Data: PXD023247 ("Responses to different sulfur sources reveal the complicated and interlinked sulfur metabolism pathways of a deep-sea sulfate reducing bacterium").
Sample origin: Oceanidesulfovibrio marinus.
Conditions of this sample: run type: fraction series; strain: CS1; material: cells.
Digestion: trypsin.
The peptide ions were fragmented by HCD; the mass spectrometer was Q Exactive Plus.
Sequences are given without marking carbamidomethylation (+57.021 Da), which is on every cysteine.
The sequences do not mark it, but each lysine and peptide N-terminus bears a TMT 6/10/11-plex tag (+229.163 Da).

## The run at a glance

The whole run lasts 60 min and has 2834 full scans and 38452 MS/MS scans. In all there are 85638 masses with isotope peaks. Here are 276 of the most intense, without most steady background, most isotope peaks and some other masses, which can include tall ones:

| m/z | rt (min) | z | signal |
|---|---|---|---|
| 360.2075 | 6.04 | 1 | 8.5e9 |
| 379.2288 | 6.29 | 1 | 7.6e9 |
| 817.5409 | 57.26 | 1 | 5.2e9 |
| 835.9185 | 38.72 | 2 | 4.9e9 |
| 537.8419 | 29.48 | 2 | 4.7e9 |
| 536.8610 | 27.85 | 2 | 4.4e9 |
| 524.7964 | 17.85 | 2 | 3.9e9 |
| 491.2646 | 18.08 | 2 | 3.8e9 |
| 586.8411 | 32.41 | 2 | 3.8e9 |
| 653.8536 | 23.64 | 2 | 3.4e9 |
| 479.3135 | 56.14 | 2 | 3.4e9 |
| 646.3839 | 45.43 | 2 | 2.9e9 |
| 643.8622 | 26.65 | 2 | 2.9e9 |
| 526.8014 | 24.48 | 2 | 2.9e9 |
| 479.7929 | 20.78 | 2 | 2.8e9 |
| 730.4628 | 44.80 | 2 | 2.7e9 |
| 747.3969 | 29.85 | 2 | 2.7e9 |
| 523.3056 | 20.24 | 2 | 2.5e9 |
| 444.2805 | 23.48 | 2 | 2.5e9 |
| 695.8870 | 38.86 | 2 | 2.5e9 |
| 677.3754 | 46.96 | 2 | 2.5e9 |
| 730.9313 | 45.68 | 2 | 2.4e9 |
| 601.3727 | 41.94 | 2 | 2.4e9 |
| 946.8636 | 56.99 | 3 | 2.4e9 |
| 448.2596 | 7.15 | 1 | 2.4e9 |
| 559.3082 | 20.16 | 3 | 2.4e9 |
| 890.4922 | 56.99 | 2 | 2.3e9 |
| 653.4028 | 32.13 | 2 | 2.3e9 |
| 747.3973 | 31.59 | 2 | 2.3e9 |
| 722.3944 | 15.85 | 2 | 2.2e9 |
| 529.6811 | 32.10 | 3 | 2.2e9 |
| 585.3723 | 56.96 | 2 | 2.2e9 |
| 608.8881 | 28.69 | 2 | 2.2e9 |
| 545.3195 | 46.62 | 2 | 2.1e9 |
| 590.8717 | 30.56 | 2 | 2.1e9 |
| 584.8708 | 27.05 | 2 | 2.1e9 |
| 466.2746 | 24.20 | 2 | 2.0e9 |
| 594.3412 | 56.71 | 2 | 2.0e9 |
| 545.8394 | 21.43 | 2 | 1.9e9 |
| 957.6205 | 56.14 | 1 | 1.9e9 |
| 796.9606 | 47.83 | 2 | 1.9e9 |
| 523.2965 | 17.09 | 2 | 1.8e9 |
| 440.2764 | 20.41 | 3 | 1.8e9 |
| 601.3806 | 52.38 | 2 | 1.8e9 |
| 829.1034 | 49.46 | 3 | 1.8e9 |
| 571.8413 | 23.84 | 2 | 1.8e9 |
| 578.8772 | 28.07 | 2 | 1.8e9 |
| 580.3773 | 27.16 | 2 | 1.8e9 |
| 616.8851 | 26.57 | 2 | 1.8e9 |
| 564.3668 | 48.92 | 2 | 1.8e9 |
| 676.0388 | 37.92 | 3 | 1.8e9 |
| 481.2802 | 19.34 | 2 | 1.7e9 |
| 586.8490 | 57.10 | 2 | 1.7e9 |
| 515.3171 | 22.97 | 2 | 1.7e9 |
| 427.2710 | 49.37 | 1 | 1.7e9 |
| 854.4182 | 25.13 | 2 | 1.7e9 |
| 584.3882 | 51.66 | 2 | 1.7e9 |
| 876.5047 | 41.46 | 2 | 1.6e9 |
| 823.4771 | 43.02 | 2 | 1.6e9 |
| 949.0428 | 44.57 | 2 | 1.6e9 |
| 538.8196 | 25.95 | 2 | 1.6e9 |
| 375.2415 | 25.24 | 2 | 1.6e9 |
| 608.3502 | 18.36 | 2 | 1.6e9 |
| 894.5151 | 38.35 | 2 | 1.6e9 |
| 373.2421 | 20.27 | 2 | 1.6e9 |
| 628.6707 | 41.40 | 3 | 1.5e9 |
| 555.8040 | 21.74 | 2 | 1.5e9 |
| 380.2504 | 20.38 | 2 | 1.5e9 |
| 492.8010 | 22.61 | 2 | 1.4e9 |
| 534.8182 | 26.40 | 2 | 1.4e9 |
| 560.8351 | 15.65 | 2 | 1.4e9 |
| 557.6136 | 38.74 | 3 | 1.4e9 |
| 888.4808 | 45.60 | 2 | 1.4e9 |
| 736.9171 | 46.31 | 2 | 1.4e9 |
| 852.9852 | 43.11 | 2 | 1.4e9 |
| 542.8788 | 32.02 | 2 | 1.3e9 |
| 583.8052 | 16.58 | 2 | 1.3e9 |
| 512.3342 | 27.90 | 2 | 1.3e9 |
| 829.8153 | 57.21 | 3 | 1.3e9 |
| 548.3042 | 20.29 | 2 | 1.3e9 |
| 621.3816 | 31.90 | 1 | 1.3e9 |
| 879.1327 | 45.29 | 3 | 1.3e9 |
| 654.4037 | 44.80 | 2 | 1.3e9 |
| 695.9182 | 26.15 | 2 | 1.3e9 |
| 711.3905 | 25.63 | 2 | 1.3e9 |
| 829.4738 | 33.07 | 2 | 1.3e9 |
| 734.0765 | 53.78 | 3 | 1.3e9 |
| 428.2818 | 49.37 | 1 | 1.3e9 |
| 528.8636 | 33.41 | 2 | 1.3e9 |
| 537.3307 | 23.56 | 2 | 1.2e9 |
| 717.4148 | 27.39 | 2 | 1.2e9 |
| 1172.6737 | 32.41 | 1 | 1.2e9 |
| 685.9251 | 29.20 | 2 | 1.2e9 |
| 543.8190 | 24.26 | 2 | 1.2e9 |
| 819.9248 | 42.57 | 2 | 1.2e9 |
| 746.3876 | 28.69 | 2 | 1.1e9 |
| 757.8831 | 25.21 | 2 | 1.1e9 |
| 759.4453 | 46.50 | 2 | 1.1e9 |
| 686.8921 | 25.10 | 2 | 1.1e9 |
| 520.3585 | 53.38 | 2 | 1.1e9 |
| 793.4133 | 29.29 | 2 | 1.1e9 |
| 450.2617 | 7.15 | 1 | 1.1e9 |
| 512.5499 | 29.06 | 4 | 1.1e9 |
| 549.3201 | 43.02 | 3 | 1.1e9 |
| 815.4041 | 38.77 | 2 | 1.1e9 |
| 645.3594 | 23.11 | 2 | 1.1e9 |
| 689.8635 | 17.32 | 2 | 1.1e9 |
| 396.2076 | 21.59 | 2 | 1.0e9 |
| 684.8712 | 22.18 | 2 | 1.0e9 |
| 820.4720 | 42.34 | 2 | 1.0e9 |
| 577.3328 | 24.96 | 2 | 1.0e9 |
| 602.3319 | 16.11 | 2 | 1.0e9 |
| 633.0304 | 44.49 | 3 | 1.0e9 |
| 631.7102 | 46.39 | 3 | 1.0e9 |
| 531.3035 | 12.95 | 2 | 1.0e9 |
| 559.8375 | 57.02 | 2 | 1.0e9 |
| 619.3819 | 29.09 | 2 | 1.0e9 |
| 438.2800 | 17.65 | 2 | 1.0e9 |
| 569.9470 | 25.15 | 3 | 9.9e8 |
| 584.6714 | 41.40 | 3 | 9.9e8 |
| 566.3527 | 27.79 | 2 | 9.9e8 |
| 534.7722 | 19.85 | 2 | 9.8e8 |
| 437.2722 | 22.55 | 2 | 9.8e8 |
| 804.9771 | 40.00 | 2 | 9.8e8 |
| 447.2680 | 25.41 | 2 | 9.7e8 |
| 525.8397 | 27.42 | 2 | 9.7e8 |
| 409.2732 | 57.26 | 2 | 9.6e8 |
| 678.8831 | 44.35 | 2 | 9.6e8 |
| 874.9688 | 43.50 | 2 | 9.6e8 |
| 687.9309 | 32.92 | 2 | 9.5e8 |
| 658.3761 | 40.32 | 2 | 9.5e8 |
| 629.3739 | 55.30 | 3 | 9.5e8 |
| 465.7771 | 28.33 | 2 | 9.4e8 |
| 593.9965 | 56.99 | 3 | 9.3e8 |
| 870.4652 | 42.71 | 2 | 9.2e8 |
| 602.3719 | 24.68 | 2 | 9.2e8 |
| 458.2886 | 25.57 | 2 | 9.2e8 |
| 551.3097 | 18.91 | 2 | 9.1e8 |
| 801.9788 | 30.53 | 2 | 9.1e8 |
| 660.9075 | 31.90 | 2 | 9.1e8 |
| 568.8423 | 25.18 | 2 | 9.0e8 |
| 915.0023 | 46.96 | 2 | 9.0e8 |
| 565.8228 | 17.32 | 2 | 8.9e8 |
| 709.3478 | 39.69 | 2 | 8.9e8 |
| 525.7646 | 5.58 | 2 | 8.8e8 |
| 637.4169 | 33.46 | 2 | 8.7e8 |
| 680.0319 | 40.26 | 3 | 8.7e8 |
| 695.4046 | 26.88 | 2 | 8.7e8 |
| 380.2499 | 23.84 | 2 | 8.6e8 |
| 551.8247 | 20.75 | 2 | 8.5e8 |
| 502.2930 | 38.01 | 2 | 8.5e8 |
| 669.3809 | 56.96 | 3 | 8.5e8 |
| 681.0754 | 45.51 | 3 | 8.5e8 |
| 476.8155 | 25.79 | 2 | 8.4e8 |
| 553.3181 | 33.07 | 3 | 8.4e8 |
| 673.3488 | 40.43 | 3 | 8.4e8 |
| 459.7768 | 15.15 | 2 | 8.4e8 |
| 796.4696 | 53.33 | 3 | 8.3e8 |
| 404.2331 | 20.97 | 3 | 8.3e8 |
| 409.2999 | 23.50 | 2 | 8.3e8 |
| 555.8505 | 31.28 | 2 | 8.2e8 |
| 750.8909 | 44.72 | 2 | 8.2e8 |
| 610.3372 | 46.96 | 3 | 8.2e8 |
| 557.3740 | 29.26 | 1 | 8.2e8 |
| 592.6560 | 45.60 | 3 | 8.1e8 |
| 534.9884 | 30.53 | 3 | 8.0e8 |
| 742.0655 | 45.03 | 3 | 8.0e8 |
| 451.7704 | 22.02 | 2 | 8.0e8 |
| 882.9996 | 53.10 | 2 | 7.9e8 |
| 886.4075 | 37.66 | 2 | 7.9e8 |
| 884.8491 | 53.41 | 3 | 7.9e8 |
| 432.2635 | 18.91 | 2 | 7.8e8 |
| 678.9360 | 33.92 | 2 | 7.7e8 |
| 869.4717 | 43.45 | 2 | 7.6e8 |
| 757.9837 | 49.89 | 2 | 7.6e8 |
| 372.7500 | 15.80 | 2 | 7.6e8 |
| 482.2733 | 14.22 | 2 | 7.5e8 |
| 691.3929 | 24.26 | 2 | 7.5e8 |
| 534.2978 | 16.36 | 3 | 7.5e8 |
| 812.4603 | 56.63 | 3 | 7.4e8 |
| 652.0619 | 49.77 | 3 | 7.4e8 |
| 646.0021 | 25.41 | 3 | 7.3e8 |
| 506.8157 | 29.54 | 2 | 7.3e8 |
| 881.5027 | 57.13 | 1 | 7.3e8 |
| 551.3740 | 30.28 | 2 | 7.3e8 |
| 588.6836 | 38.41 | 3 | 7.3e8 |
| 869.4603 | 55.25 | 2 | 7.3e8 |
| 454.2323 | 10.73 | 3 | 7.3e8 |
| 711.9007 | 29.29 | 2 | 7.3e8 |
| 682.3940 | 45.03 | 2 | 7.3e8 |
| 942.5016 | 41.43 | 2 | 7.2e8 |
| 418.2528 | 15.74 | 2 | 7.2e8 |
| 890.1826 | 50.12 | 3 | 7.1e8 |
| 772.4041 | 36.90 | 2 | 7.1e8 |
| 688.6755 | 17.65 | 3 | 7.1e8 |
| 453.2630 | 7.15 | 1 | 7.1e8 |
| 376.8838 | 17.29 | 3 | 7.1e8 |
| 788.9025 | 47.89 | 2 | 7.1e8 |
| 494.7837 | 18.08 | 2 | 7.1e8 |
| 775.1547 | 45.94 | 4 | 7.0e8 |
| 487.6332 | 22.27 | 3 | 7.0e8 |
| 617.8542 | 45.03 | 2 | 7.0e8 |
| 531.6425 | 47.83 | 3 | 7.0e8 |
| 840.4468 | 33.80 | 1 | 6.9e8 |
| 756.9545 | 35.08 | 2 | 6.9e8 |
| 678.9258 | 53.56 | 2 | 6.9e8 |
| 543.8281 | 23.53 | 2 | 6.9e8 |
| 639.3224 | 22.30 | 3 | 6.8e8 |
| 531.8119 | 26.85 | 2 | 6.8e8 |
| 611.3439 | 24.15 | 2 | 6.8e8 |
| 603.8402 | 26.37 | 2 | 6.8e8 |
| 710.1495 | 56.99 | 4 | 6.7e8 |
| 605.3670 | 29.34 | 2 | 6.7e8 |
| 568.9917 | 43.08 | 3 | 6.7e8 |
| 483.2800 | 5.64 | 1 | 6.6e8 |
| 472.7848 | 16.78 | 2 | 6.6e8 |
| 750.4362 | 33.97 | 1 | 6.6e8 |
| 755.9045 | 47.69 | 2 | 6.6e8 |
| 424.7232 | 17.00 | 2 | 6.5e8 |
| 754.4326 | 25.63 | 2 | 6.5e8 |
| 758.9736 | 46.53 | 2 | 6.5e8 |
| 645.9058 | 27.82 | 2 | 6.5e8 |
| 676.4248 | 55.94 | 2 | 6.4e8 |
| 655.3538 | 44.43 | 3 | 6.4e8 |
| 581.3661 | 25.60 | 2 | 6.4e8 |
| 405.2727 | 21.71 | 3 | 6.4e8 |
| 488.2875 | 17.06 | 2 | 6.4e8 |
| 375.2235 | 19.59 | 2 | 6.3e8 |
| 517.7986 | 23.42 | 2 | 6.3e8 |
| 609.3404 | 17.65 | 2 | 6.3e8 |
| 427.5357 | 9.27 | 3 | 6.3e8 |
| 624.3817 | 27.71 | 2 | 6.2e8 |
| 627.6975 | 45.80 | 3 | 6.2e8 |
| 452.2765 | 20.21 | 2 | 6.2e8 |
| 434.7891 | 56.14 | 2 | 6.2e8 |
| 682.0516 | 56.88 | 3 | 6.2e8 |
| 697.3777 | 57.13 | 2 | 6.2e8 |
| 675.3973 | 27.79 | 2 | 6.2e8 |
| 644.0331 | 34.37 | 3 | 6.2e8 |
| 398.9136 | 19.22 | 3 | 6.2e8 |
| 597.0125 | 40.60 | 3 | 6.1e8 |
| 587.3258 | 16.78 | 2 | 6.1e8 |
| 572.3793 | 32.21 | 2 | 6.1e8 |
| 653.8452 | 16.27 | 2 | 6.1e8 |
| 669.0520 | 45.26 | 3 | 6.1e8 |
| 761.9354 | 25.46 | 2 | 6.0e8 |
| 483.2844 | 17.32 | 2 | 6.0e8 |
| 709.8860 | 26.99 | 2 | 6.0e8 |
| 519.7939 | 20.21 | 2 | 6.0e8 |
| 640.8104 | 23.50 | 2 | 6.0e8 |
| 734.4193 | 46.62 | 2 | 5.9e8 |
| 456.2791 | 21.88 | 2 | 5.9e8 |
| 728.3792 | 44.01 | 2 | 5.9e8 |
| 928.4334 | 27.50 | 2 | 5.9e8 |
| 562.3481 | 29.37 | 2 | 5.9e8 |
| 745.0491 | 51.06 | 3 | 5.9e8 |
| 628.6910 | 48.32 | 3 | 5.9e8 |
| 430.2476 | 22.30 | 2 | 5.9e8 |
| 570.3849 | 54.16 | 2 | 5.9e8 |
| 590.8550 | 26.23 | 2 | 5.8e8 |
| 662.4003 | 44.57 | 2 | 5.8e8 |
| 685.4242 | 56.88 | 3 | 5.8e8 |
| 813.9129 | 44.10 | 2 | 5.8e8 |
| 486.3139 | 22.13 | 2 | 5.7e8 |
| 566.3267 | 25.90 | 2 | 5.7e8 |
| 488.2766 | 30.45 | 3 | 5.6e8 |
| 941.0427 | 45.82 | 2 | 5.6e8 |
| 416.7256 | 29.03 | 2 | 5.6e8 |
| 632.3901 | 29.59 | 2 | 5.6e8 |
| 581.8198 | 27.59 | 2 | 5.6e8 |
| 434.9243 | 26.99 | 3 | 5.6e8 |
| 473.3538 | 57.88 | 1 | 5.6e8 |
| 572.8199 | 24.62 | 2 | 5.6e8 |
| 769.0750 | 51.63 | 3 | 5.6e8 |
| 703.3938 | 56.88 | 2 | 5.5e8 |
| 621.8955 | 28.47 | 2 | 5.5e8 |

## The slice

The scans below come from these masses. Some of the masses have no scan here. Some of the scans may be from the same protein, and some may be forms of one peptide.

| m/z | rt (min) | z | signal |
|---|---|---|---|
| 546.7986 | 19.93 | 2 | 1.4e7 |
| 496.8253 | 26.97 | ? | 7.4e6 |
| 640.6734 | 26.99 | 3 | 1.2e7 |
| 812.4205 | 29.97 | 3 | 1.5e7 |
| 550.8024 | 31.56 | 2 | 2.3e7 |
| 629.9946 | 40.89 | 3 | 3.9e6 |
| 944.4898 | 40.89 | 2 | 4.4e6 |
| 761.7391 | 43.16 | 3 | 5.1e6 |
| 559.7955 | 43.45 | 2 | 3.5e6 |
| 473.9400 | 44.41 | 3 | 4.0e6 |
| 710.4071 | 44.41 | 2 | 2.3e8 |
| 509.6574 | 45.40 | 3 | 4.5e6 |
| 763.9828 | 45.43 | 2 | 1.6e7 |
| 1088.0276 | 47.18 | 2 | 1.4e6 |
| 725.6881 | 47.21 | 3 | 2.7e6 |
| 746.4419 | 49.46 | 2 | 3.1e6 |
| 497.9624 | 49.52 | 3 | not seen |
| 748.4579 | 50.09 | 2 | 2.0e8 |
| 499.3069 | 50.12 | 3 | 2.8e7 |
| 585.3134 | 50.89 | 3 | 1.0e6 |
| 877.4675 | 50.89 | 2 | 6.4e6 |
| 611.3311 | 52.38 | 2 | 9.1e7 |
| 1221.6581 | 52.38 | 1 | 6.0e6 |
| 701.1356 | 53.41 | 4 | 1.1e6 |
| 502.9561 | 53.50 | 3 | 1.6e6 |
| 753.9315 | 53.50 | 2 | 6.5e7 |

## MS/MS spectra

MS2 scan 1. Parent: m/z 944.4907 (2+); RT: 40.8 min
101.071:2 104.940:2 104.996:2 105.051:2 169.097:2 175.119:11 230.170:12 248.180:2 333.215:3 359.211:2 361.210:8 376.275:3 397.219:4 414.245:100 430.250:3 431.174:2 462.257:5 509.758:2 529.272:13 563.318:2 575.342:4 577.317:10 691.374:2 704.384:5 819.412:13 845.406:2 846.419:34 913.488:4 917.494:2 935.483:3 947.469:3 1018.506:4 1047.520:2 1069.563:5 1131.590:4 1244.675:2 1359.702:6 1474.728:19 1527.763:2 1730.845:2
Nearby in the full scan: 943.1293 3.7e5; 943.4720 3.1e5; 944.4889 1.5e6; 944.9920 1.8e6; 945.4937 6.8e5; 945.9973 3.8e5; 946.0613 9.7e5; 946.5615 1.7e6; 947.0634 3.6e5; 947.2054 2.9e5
Marked peaks:
y1 +R: 175.119
y4 +PAA: 414.245
y5 +D: 529.272
y10: 1069.563
y14: 1527.763
b1 +M: 361.210
b2 +T: 462.257
b3 +L: 575.342
b4 +E: 704.384
b5 +D: 819.412
b6 +Q: 947.469
b7 +A: 1018.506
b8 +L: 1131.590
b9 +L: 1244.675
b10 +D: 1359.702
b11 +D: 1474.728
y4-NH3: 397.219
a1: 333.215
precursor-H2O^2: 935.483
internal-PA: 169.097
immonium Q: 101.071
cleaved tag: 230.170
Possible identities:
- MTLEDQALLDDPAAR	99%
Source protein: Carrier domain-containing protein (E8L03_10420, A0ABX6NFG6)

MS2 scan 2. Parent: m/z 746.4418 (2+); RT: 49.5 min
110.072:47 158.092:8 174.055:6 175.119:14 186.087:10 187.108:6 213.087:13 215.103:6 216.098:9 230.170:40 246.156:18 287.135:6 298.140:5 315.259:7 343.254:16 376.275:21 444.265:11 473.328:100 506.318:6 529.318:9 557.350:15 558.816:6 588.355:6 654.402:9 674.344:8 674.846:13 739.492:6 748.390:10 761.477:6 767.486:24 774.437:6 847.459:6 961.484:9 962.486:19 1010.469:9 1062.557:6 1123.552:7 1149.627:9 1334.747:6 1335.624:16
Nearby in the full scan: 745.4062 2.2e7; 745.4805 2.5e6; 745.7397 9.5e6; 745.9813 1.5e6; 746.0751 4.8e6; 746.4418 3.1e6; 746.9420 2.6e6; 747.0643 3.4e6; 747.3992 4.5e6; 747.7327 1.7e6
Marked peaks:
y1 +R: 175.119
y2 +A: 246.156
y11: 1149.627
b1 +L: 343.254
b2 +Y: 506.318
b5 +AAL: 761.477
y1-NH3: 158.092
a1: 315.259
cleaved tag: 230.170
Possible identities:
- LYAALISGVEAR	90%
Source protein: Carrier domain-containing protein (E8L03_10420, A0ABX6NFG6)
Looks chimeric with: VDLPIHPDISAESFQWR/3 at m/z 747.06, with b2 444.265, b3 557.350, b4 654.402, b5 767.486, y8 1010.469, y9 1123.552, y11 1335.624

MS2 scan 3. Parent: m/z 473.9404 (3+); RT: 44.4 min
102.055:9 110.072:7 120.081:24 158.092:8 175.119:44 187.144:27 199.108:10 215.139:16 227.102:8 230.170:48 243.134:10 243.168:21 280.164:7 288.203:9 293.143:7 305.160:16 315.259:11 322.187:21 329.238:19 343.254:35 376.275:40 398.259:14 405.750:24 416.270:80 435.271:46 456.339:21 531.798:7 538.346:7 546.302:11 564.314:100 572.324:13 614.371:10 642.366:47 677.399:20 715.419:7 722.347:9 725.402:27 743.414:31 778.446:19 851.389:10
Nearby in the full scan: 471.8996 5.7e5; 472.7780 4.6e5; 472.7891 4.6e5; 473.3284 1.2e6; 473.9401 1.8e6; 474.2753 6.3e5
Marked peaks:
y1 +R: 175.119
y2 +F: 322.187
y3 +I: 435.271
y4 +E: 564.314
y5 +I: 677.399
y6 +T: 778.446
b1 +V: 329.238
b2 +S: 416.270
b4 +PE: 642.366
b5 +T: 743.414
y1-NH3: 158.092
y2-NH3: 305.160
y4-H2O: 546.302
b2-H2O: 398.259
b5-H2O: 725.402
a4: 614.371
a5: 715.419
internal-TI-CO: 187.144
internal-PE-CO: 199.108
internal-TI: 215.139
internal-PE: 227.102
internal-IE: 243.134
immonium E: 102.055
immonium F: 120.081
cleaved tag: 230.170
Possible identities:
- VSPETIEIFR	99%
Source protein: TRAP transporter substrate-binding protein (E8L03_15755, A0ABX6NI76)

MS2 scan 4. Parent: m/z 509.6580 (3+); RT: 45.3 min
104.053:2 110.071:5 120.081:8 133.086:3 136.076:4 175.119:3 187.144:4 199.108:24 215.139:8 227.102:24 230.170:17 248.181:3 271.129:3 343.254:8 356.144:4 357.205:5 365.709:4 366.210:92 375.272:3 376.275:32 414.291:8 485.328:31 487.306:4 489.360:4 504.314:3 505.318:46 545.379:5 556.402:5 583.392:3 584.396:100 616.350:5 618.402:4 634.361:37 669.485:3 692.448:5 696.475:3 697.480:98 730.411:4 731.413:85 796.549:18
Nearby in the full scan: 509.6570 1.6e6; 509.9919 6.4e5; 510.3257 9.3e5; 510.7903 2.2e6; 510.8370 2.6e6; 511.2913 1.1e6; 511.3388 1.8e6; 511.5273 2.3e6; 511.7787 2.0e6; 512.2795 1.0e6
Marked peaks:
y1 +K: 376.275
y2 +E: 505.318
y3 +E: 634.361
y4 +P: 731.413
y4^2: 366.210
b1 +L: 343.254
b2 +A: 414.291
b3 +A: 485.328
b4 +V: 584.396
b5 +L: 697.480
b6 +V: 796.549
y2-H2O: 487.306
y3-H2O: 616.350
y4-H2O^2: 357.205
a4: 556.402
a5: 669.485
internal-PE-CO: 199.108
internal-PE: 227.102
internal-PEE: 356.144
cleaved tag: 230.170
Possible identities:
- LAAVLVPEEK	99%
Source protein: Carrier domain-containing protein (E8L03_10420, A0ABX6NFG6)

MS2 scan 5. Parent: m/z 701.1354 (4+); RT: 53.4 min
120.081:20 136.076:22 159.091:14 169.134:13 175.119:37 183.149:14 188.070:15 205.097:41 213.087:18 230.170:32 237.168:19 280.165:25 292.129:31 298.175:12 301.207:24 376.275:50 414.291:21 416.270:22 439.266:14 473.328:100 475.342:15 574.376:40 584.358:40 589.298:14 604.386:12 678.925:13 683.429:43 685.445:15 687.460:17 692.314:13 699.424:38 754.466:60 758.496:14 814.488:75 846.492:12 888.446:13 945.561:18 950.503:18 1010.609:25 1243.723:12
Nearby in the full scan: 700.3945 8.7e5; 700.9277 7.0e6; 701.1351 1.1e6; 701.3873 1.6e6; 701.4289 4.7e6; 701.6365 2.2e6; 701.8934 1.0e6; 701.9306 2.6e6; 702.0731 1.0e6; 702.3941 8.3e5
Marked peaks:
y1 +K: 376.275
y2 +P: 473.328
y2^2: 237.168
y3 +T: 574.376
y4 +I: 687.460
y5 +A: 758.496
b2 +SV: 416.270
b4 +PA: 584.358
b5 +V: 683.429
b6 +A: 754.466
internal-PD: 213.087
immonium F: 120.081
cleaved tag: 230.170
Possible identities:
- SVPAVAPDFNLDVEAM[Oxidation]AAAITPK	90%
Source protein: Aminotransferase (E8L03_08315, A0ABX6NFX2)

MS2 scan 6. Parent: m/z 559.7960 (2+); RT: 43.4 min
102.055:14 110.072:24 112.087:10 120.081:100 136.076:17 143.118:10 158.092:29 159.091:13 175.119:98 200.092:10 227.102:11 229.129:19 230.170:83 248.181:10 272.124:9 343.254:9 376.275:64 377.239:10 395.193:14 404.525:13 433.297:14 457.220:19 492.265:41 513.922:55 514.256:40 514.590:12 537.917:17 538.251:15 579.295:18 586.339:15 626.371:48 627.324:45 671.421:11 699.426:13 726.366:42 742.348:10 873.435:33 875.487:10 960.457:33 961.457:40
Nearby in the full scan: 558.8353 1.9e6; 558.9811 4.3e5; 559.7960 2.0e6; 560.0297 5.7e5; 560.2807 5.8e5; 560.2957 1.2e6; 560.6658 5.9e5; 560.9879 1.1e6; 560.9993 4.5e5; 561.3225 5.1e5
Marked peaks:
y1 +R: 175.119
y5: 627.324
y6 +N[Deamidated]: 742.348
b1 +F: 377.239
b2 +N[Deamidated]: 492.265
b3 +S: 579.295
b4 +F: 726.366
b5 +F: 873.435
y1-NH3: 158.092
y2-NH3: 229.129
immonium R-NH3: 112.087
immonium F: 120.081
cleaved tag: 230.170
Possible identities:
- FN[Deamidated]SFFAR	99%
Source protein: Carrier domain-containing protein (E8L03_10420, A0ABX6NFG6)

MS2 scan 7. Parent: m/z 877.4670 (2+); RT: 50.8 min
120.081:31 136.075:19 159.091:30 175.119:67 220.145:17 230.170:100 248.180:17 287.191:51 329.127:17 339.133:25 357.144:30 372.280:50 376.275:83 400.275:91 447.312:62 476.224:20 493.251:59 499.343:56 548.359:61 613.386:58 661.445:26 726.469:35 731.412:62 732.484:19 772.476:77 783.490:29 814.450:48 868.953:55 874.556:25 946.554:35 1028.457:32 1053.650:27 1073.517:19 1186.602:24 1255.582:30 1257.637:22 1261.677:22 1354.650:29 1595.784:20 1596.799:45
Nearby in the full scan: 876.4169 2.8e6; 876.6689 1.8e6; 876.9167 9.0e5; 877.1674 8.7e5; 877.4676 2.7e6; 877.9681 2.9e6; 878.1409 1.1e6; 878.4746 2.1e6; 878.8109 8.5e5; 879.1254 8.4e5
Marked peaks:
y1 +R: 175.119
y4 +NGF: 493.251
y8: 1028.457
y10 +NL: 1255.582
y11 +V: 1354.650
b1 +G: 287.191
b2 +I: 400.275
b3 +V: 499.343
b4 +N: 613.386
b5 +L: 726.469
b6 +G: 783.490
b7 +Y: 946.554
b9 +WE: 1261.677
y4-NH3: 476.224
a2: 372.280
precursor-NH3^2: 868.953
immonium F: 120.081
immonium Y: 136.075
immonium W: 159.091
cleaved tag: 230.170
Possible identities:
- GIVNLGYWENGFR	99%
Source protein: TRAP transporter substrate-binding protein (E8L03_15755, A0ABX6NI76)

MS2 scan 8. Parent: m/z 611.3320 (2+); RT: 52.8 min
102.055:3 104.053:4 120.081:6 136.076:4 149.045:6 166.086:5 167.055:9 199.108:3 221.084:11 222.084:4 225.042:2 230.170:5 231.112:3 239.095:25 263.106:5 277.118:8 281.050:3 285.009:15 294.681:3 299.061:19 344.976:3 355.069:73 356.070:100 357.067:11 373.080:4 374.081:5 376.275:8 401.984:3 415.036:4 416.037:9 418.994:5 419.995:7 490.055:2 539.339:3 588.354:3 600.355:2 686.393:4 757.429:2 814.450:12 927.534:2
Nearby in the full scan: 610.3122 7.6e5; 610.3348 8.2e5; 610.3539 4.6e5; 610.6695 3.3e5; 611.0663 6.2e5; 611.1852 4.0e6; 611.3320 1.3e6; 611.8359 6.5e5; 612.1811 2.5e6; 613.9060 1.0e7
Marked peaks:
y1 +F: 166.086
b4: 686.393
b5 +A: 757.429
b6 +G: 814.450
b7 +I: 927.534
y2-H2O: 277.118
immonium E: 102.055
immonium F: 120.081
cleaved tag: 230.170
Possible identities:
- VLEDAGIEF	85%
Source protein: Aminotransferase (E8L03_08315, A0ABX6NFX2)

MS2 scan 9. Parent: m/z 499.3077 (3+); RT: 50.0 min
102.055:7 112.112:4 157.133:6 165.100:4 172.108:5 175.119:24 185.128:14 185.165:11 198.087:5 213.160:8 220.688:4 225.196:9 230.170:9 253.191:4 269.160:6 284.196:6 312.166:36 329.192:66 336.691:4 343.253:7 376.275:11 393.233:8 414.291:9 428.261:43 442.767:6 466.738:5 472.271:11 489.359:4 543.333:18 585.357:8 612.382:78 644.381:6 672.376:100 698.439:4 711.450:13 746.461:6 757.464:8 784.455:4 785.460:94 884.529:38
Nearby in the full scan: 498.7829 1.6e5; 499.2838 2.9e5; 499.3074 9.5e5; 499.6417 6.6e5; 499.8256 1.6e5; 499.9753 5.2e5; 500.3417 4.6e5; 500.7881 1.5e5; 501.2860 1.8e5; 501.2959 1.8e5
Marked peaks:
y1 +R: 175.119
y3 +PG: 329.192
y3^2: 165.100
y4 +V: 428.261
y6 +LA: 612.382
y7 +V: 711.450
b1 +L: 343.253
b2 +A: 414.291
b3 +E: 543.333
b4 +E: 672.376
b5 +L: 785.460
b6 +V: 884.529
y3-NH3: 312.166
a4: 644.381
a5: 757.464
internal-LA-CO: 157.133
internal-LA: 185.128
internal-LV-CO: 185.165
internal-LV: 213.160
internal-VLA: 284.196
immonium E: 102.055
cleaved tag: 230.170
Possible identities:
- LAEELVLAVPGR	99%
Source protein: Aminotransferase (E8L03_08315, A0ABX6NFX2)

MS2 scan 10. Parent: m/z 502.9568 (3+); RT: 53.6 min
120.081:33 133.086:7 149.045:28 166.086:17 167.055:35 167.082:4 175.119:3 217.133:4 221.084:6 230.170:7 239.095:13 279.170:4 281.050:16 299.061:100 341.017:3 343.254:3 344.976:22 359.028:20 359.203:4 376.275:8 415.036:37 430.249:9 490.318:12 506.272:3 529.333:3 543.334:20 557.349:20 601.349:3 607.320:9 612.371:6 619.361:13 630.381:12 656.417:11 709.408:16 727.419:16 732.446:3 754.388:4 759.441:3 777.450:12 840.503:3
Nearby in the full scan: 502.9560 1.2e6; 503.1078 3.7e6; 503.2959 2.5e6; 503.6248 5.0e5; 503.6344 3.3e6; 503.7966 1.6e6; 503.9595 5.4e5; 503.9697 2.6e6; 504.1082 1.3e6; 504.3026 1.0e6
Marked peaks:
y1 +R: 175.119
y3 +PS: 359.203
y4 +F: 506.272
y5 +T: 607.320
y6 +F: 754.388
b3 +VLD: 557.349
b4 +V: 656.417
immonium F: 120.081
cleaved tag: 230.170
Possible identities:
- VLDVPFTFPSR	95%
Source protein: TRAP transporter substrate-binding protein (E8L03_15755, A0ABX6NI76)

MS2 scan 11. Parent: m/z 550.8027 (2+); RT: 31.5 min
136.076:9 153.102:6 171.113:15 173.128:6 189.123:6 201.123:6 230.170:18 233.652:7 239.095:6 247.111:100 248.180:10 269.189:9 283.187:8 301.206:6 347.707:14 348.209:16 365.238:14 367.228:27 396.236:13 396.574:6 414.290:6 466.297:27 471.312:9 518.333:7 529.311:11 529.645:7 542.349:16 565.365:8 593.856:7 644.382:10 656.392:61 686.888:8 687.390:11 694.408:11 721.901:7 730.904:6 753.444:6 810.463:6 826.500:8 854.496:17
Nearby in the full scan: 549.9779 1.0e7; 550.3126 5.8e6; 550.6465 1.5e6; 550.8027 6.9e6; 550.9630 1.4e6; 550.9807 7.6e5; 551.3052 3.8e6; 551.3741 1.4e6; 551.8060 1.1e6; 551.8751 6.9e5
Marked peaks:
y2 +PM: 247.111
b1 +A: 301.206
b2 +L: 414.290
b3 +G: 471.312
b4 +A: 542.349
b5 +N: 656.392
b6 +P: 753.444
b7 +T: 854.496
a7: 826.500
internal-LG: 171.113
cleaved tag: 230.170
Possible identities:
- ALGANPTPM	99%
Source protein: TRAP transporter substrate-binding protein (E8L03_15755, A0ABX6NI76)

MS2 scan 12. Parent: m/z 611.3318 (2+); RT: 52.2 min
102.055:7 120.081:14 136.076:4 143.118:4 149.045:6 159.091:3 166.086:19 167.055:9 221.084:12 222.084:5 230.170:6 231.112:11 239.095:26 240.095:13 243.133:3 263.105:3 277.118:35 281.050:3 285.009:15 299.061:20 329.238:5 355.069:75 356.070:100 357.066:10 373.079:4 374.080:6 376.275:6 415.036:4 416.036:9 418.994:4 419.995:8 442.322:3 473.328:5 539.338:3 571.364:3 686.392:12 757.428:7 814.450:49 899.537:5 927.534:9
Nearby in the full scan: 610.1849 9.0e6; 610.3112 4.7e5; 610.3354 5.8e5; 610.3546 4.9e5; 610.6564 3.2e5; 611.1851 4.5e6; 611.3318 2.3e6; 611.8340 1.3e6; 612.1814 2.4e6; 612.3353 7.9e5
The same precursor as scan 8. Shared peaks include scan 8's b4, b5, b6, b7 and y1.
Marked peaks:
y1 +F: 166.086
b1 +V: 329.238
b2 +L: 442.322
b3 +E: 571.364
b4 +D: 686.392
b5 +A: 757.428
b6 +G: 814.450
b7 +I: 927.534
y2-H2O: 277.118
a7: 899.537
immonium E: 102.055
immonium F: 120.081
cleaved tag: 230.170
Possible identities:
- VLEDAGIEF	99%
Source protein: Aminotransferase (E8L03_08315, A0ABX6NFX2)

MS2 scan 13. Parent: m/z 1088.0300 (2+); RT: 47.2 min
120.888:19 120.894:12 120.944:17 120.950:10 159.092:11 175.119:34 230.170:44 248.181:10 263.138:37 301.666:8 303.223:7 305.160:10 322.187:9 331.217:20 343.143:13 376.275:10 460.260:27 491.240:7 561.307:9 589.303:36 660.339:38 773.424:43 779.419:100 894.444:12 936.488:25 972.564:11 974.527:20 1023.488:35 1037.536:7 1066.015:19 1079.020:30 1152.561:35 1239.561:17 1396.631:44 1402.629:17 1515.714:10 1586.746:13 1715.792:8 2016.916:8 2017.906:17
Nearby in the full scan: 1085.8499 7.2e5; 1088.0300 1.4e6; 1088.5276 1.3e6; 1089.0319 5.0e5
Marked peaks:
y1 +R: 175.119
y2 +F: 322.187
y6: 779.419
y7 +D: 894.444
y8 +E: 1023.488
y10 +TD: 1239.561
y11 +Y: 1402.629
y12 +L: 1515.714
y13 +A: 1586.746
y14 +E: 1715.792
b1 +T: 331.217
b2 +E: 460.260
b3 +E: 589.303
b4 +A: 660.339
b5 +L: 773.424
b6 +Y: 936.488
b7 +T: 1037.536
b8 +D: 1152.561
b10 +ED: 1396.631
y2-NH3: 305.160
y3-NH3: 491.240
a1: 303.223
a3: 561.307
precursor-H2O^2: 1079.020
immonium W: 159.092
cleaved tag: 230.170
Possible identities:
- TEEALYTDEDGTLWFR	99%
Source protein: Carrier domain-containing protein (E8L03_10420, A0ABX6NFG6)

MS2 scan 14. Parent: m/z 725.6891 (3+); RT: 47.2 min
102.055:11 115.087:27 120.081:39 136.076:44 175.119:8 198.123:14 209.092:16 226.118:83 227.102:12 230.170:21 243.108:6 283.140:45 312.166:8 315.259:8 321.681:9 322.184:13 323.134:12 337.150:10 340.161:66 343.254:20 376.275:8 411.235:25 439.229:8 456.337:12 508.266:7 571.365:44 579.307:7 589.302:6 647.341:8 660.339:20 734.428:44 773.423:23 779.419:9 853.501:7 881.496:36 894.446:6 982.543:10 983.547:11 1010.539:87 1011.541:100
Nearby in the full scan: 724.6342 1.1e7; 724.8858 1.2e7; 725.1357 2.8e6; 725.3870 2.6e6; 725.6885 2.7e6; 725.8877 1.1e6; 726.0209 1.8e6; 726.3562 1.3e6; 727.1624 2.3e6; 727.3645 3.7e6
The same neutral mass as scan 13, in a different charge state and at about the same time. Recurring here: that scan's b3, b4, b5, y1, y2, y6 and y7.
Marked peaks:
y1 +R: 175.119
y2 +F: 322.184
y3 +W: 508.266
y6 +GTL: 779.419
y7 +D: 894.446
b3 +TEE: 589.302
b4 +A: 660.339
b5 +L: 773.423
immonium E: 102.055
immonium F: 120.081
immonium Y: 136.076
cleaved tag: 230.170
Possible identities:
- TEEALYTDEDGTLWFR	99%
Source protein: Carrier domain-containing protein (E8L03_10420, A0ABX6NFG6)

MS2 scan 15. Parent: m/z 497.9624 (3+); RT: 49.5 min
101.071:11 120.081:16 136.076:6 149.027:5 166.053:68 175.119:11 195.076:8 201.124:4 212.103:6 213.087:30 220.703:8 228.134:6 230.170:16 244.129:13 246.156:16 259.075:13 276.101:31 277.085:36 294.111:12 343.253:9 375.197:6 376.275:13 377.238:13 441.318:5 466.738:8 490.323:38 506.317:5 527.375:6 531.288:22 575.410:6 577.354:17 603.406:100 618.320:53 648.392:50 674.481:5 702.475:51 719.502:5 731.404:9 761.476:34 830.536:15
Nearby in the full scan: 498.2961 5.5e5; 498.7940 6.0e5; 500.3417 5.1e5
The same neutral mass as scan 2, at another charge and at about the same time. Shared peaks include scan 2's b1, b2, b5, y1 and y2.
Marked peaks:
y1 +R: 175.119
y2 +A: 246.156
y3 +E: 375.197
y5 +GV: 531.288
y6 +S: 618.320
y7 +I: 731.404
b1 +L: 343.253
b2 +Y: 506.317
b3 +A: 577.354
b4 +A: 648.392
b5 +L: 761.476
internal-SGV: 244.129
immonium Y: 136.076
cleaved tag: 230.170
Possible identities:
- LYAALISGVEAR	99%
Source protein: Carrier domain-containing protein (E8L03_10420, A0ABX6NFG6)

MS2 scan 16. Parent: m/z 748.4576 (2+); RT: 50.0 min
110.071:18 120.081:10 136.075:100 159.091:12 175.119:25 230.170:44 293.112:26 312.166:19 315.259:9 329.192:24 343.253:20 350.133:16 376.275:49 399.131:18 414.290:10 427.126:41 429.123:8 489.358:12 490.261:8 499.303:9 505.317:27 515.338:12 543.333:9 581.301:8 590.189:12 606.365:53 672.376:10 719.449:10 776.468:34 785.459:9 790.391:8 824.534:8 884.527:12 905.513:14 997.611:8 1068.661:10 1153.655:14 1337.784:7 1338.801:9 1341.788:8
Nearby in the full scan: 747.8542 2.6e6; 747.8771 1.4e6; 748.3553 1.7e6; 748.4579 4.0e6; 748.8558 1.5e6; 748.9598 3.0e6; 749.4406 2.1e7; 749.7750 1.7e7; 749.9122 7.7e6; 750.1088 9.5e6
The same neutral mass as scan 9, at another charge and at about the same time. Shared peaks include that scan's b1, b2, b3, b4, b5, b6, y1 and y3.
Marked peaks:
y1 +R: 175.119
y3 +PG: 329.192
y5 +AV: 499.303
y8 +LVL: 824.534
y11 +AEE: 1153.655
b1 +L: 343.253
b2 +A: 414.290
b3 +E: 543.333
b4 +E: 672.376
b5 +L: 785.459
b6 +V: 884.527
b7 +L: 997.611
y3-NH3: 312.166
a1: 315.259
a3: 515.338
cleaved tag: 230.170
Possible identities:
- LAEELVLAVPGR	99%
Source protein: Aminotransferase (E8L03_08315, A0ABX6NFX2)

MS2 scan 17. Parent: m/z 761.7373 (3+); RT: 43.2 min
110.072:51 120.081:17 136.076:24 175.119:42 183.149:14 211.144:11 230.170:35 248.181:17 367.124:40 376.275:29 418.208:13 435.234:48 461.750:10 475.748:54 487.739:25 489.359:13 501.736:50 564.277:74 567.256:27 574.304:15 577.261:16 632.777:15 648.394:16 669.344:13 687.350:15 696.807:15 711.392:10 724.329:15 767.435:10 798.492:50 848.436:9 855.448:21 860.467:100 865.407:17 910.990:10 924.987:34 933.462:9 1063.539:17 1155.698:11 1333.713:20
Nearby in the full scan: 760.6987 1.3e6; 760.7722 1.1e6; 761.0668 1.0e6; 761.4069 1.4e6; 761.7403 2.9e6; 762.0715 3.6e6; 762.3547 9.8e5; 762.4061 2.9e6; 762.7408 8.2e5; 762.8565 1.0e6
Marked peaks:
y1 +R: 175.119
y3 +PY: 435.234
y4 +E: 564.277
y11: 1333.713
y14^2 +YGR: 855.448
b3 +SQE: 574.304
b6^2 +YGR: 475.748
b11^2: 767.435
b13^2 +AD: 860.467
b14^2 +E: 924.987
y3-NH3: 418.208
b6-NH3: 933.462
internal-PI-CO: 183.149
internal-PI: 211.144
immonium F: 120.081
immonium Y: 136.076
cleaved tag: 230.170
Possible identities:
- SQEYGRPIFLLADEPYR	90%
Source protein: Aminotransferase (E8L03_08315, A0ABX6NFX2)

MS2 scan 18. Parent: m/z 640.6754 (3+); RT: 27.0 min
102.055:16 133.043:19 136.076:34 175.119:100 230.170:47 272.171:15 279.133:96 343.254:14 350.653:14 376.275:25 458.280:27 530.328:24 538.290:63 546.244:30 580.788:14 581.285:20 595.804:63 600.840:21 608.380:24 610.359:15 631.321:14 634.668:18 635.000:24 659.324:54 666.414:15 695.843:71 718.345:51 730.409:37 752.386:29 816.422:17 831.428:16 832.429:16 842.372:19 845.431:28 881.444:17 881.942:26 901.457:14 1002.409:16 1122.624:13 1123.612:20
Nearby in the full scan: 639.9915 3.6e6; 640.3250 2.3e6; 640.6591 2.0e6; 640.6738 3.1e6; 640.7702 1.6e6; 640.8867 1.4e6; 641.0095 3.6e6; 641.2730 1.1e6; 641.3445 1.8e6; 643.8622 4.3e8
Marked peaks: no assignments
Possible identities: no peptide assigned

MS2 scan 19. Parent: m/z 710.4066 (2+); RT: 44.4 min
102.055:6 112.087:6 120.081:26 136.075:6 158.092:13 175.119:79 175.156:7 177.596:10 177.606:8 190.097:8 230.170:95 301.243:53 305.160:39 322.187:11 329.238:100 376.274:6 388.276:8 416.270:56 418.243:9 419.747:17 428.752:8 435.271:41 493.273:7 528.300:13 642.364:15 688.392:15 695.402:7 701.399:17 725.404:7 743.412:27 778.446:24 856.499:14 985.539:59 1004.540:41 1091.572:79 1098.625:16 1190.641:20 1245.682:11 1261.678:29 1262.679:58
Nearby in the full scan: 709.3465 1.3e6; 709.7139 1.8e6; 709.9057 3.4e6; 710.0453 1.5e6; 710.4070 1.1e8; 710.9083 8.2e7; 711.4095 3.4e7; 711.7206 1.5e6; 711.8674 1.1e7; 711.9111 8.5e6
Same neutral mass as scan 3, at another charge and at about the same time. Recurring here: scan 3's b1, b2, b4, b5, y1, y2, y3 and y6.
Marked peaks:
y1 +R: 175.119
y2 +F: 322.187
y3 +I: 435.271
y6 +TIE: 778.446
y8 +PE: 1004.540
y9 +S: 1091.572
b1 +V: 329.238
b2 +S: 416.270
b4 +PE: 642.364
b5 +T: 743.412
b6 +I: 856.499
b7 +E: 985.539
b8 +I: 1098.625
b9 +F: 1245.682
y1-NH3: 158.092
y2-NH3: 305.160
y3-NH3: 418.243
b5-H2O: 725.404
a1: 301.243
a2: 388.276
precursor-H2O^2: 701.399
immonium E: 102.055
immonium R-NH3: 112.087
immonium F: 120.081
cleaved tag: 230.170
Possible identities:
- VSPETIEIFR	99%
Source protein: TRAP transporter substrate-binding protein (E8L03_15755, A0ABX6NI76)

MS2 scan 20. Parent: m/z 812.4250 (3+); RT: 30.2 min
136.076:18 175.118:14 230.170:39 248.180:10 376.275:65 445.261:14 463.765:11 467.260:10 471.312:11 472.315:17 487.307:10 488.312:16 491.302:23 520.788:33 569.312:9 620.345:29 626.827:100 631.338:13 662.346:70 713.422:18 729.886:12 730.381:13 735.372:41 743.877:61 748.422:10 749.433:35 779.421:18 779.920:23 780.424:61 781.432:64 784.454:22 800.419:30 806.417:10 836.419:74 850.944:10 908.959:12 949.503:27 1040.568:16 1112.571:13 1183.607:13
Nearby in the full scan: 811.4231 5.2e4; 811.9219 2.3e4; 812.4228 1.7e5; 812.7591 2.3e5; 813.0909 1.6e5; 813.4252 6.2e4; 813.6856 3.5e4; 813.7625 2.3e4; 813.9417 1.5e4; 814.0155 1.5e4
Marked peaks:
y1 +K: 376.275
y2 +D: 491.302
y3 +E: 620.345
y4 +D: 735.372
y5 +T: 836.419
y6 +L: 949.503
y7 +Y: 1112.571
y8 +A: 1183.607
b6^2: 463.765
b7 +N: 1040.568
b7^2: 520.788
b8^2 +P: 569.312
b9^2 +D: 626.827
b10^2 +A: 662.346
b11^2 +Y: 743.877
b12^2 +L: 800.419
b13^2 +T: 850.944
precursor-H2O^3: 806.417
immonium Y: 136.076
cleaved tag: 230.170
Possible identities:
- RENPVTNPDAYLTDEDK	99%
Source protein: Carrier domain-containing protein (E8L03_10420, A0ABX6NFG6)

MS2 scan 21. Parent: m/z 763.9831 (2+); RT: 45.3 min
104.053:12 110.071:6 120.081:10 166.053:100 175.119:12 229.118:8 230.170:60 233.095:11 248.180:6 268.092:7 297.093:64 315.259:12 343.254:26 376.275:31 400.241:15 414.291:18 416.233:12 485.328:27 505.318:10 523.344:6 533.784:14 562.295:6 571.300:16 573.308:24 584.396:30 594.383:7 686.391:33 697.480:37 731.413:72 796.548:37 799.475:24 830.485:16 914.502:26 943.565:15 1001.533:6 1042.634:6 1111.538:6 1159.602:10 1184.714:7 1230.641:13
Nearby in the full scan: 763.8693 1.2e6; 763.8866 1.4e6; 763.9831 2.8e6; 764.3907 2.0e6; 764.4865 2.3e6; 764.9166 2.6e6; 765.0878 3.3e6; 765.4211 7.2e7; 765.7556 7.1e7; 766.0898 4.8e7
The same neutral mass as scan 4, at another charge and at about the same time. Shared peaks include that scan's b2, b3, b4, b5, b6, y1, y2 and y4.
Marked peaks:
y1 +K: 376.275
y2 +E: 505.318
y4 +PE: 731.413
y5 +V: 830.485
y6 +L: 943.565
y7 +V: 1042.634
y9 +AA: 1184.714
b1 +L: 343.254
b2 +A: 414.291
b3 +A: 485.328
b4 +V: 584.396
b5 +L: 697.480
b6 +V: 796.548
a1: 315.259
cleaved tag: 230.170
Possible identities:
- LAAVLVPEEK	99%
Source protein: Carrier domain-containing protein (E8L03_10420, A0ABX6NFG6)

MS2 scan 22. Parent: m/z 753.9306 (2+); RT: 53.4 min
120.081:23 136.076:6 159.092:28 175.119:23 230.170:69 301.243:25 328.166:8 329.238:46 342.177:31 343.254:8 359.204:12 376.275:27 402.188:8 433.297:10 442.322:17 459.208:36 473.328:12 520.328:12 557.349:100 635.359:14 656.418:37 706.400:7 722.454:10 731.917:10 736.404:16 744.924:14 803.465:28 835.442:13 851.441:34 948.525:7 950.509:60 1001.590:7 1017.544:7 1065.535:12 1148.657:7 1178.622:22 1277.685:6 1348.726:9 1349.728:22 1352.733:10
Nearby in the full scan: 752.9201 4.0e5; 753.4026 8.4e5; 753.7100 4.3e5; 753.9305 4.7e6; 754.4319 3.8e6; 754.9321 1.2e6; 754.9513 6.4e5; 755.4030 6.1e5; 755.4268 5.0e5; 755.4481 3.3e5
Same neutral mass as scan 10, at another charge and at about the same time. Recurring here: scan 10's b3, b4, y1 and y3.
Marked peaks:
y1 +R: 175.119
y3 +PS: 359.204
y7: 851.441
y8 +V: 950.509
y9 +D: 1065.535
y10 +L: 1178.622
b1 +V: 329.238
b2 +L: 442.322
b3 +D: 557.349
b4 +V: 656.418
b7 +PFT: 1001.590
b8 +F: 1148.657
y3-NH3: 342.177
a1: 301.243
precursor-H2O^2: 744.924
immonium F: 120.081
cleaved tag: 230.170
Possible identities:
- VLDVPFTFPSR	99%
Source protein: TRAP transporter substrate-binding protein (E8L03_15755, A0ABX6NI76)

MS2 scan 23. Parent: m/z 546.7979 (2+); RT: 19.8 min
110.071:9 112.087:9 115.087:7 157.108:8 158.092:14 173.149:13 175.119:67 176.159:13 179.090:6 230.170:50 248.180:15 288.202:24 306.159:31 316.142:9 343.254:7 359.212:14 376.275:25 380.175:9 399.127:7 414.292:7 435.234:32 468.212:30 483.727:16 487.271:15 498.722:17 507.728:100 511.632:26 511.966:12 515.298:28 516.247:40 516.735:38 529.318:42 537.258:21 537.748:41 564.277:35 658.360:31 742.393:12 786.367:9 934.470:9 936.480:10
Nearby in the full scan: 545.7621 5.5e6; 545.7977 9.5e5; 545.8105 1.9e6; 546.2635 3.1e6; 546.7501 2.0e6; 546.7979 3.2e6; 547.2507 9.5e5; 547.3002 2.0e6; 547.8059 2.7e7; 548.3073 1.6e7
Compared with scan 17, this peptide measures about 1190.61 Da lighter. Recurring here: that scan's y1, y3 and y4.
Marked peaks:
y1 +R: 175.119
y3 +PY: 435.234
y4 +E: 564.277
b1 +L: 343.254
b2 +A: 414.292
b3 +D: 529.318
b4 +E: 658.360
y1-H2O: 157.108
y1-NH3: 158.092
immonium R-NH3: 112.087
cleaved tag: 230.170
Possible identities:
- LADEPYR	85%
- ALDEYPR	10%
Different peptides fit this precursor.
Source protein: Aminotransferase (E8L03_08315, A0ABX6NFX2)

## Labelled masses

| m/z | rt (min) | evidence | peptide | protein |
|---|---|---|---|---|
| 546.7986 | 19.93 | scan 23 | LADEPYR | Aminotransferase (A0ABX6NFX2) |
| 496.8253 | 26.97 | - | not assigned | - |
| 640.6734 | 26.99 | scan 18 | not assigned | - |
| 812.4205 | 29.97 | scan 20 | RENPVTNPDAYLTDEDK | Carrier domain-containing protein (A0ABX6NFG6) |
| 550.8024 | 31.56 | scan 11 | ALGANPTPM | TRAP transporter substrate-binding protein (A0ABX6NI76) |
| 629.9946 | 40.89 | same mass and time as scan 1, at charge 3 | MTLEDQALLDDPAAR | Carrier domain-containing protein (A0ABX6NFG6) |
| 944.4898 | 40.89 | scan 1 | MTLEDQALLDDPAAR | Carrier domain-containing protein (A0ABX6NFG6) |
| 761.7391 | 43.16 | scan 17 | SQEYGRPIFLLADEPYR | Aminotransferase (A0ABX6NFX2) |
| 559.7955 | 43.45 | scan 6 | FN[Deamidated]SFFAR | Carrier domain-containing protein (A0ABX6NFG6) |
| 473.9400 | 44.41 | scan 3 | VSPETIEIFR | TRAP transporter substrate-binding protein (A0ABX6NI76) |
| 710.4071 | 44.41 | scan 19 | VSPETIEIFR | TRAP transporter substrate-binding protein (A0ABX6NI76) |
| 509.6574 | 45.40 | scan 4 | LAAVLVPEEK | Carrier domain-containing protein (A0ABX6NFG6) |
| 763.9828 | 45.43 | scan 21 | LAAVLVPEEK | Carrier domain-containing protein (A0ABX6NFG6) |
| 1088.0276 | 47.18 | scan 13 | TEEALYTDEDGTLWFR | Carrier domain-containing protein (A0ABX6NFG6) |
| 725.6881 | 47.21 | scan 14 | TEEALYTDEDGTLWFR | Carrier domain-containing protein (A0ABX6NFG6) |
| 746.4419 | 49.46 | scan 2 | LYAALISGVEAR | Carrier domain-containing protein (A0ABX6NFG6) |
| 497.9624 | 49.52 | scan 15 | LYAALISGVEAR | Carrier domain-containing protein (A0ABX6NFG6) |
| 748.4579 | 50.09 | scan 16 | LAEELVLAVPGR | Aminotransferase (A0ABX6NFX2) |
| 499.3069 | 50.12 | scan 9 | LAEELVLAVPGR | Aminotransferase (A0ABX6NFX2) |
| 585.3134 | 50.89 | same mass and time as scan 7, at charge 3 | GIVNLGYWENGFR | TRAP transporter substrate-binding protein (A0ABX6NI76) |
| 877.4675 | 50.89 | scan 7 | GIVNLGYWENGFR | TRAP transporter substrate-binding protein (A0ABX6NI76) |
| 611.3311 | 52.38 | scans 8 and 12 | VLEDAGIEF | Aminotransferase (A0ABX6NFX2) |
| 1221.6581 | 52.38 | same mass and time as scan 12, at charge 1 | VLEDAGIEF | Aminotransferase (A0ABX6NFX2) |
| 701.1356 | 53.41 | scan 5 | SVPAVAPDFNLDVEAM[Oxidation]AAAITPK | Aminotransferase (A0ABX6NFX2) |
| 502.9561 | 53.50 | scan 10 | VLDVPFTFPSR | TRAP transporter substrate-binding protein (A0ABX6NI76) |
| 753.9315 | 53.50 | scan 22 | VLDVPFTFPSR | TRAP transporter substrate-binding protein (A0ABX6NI76) |

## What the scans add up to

- Scans 1, 2, 4, 6, 13, 14, 15, 20 and 21: 6 peptides of Carrier domain-containing protein (E8L03_10420, A0ABX6NFG6). These scans cover residues 260-271, 420-435, 493-502, 582-596, 679-695 and 781-787 of its 924 residues.
- Scans 3, 7, 10, 11, 19 and 22: 4 peptides of TRAP transporter substrate-binding protein (E8L03_15755, A0ABX6NI76). These scans cover residues 104-114, 137-149, 183-191 and 316-325 of its 330 residues.
- Scans 5, 8, 9, 12, 16, 17 and 23: 5 peptides of Aminotransferase (E8L03_08315, A0ABX6NFX2). These scans cover residues 149-171, 204-220, 318-326 and 354-365 of its 397 residues.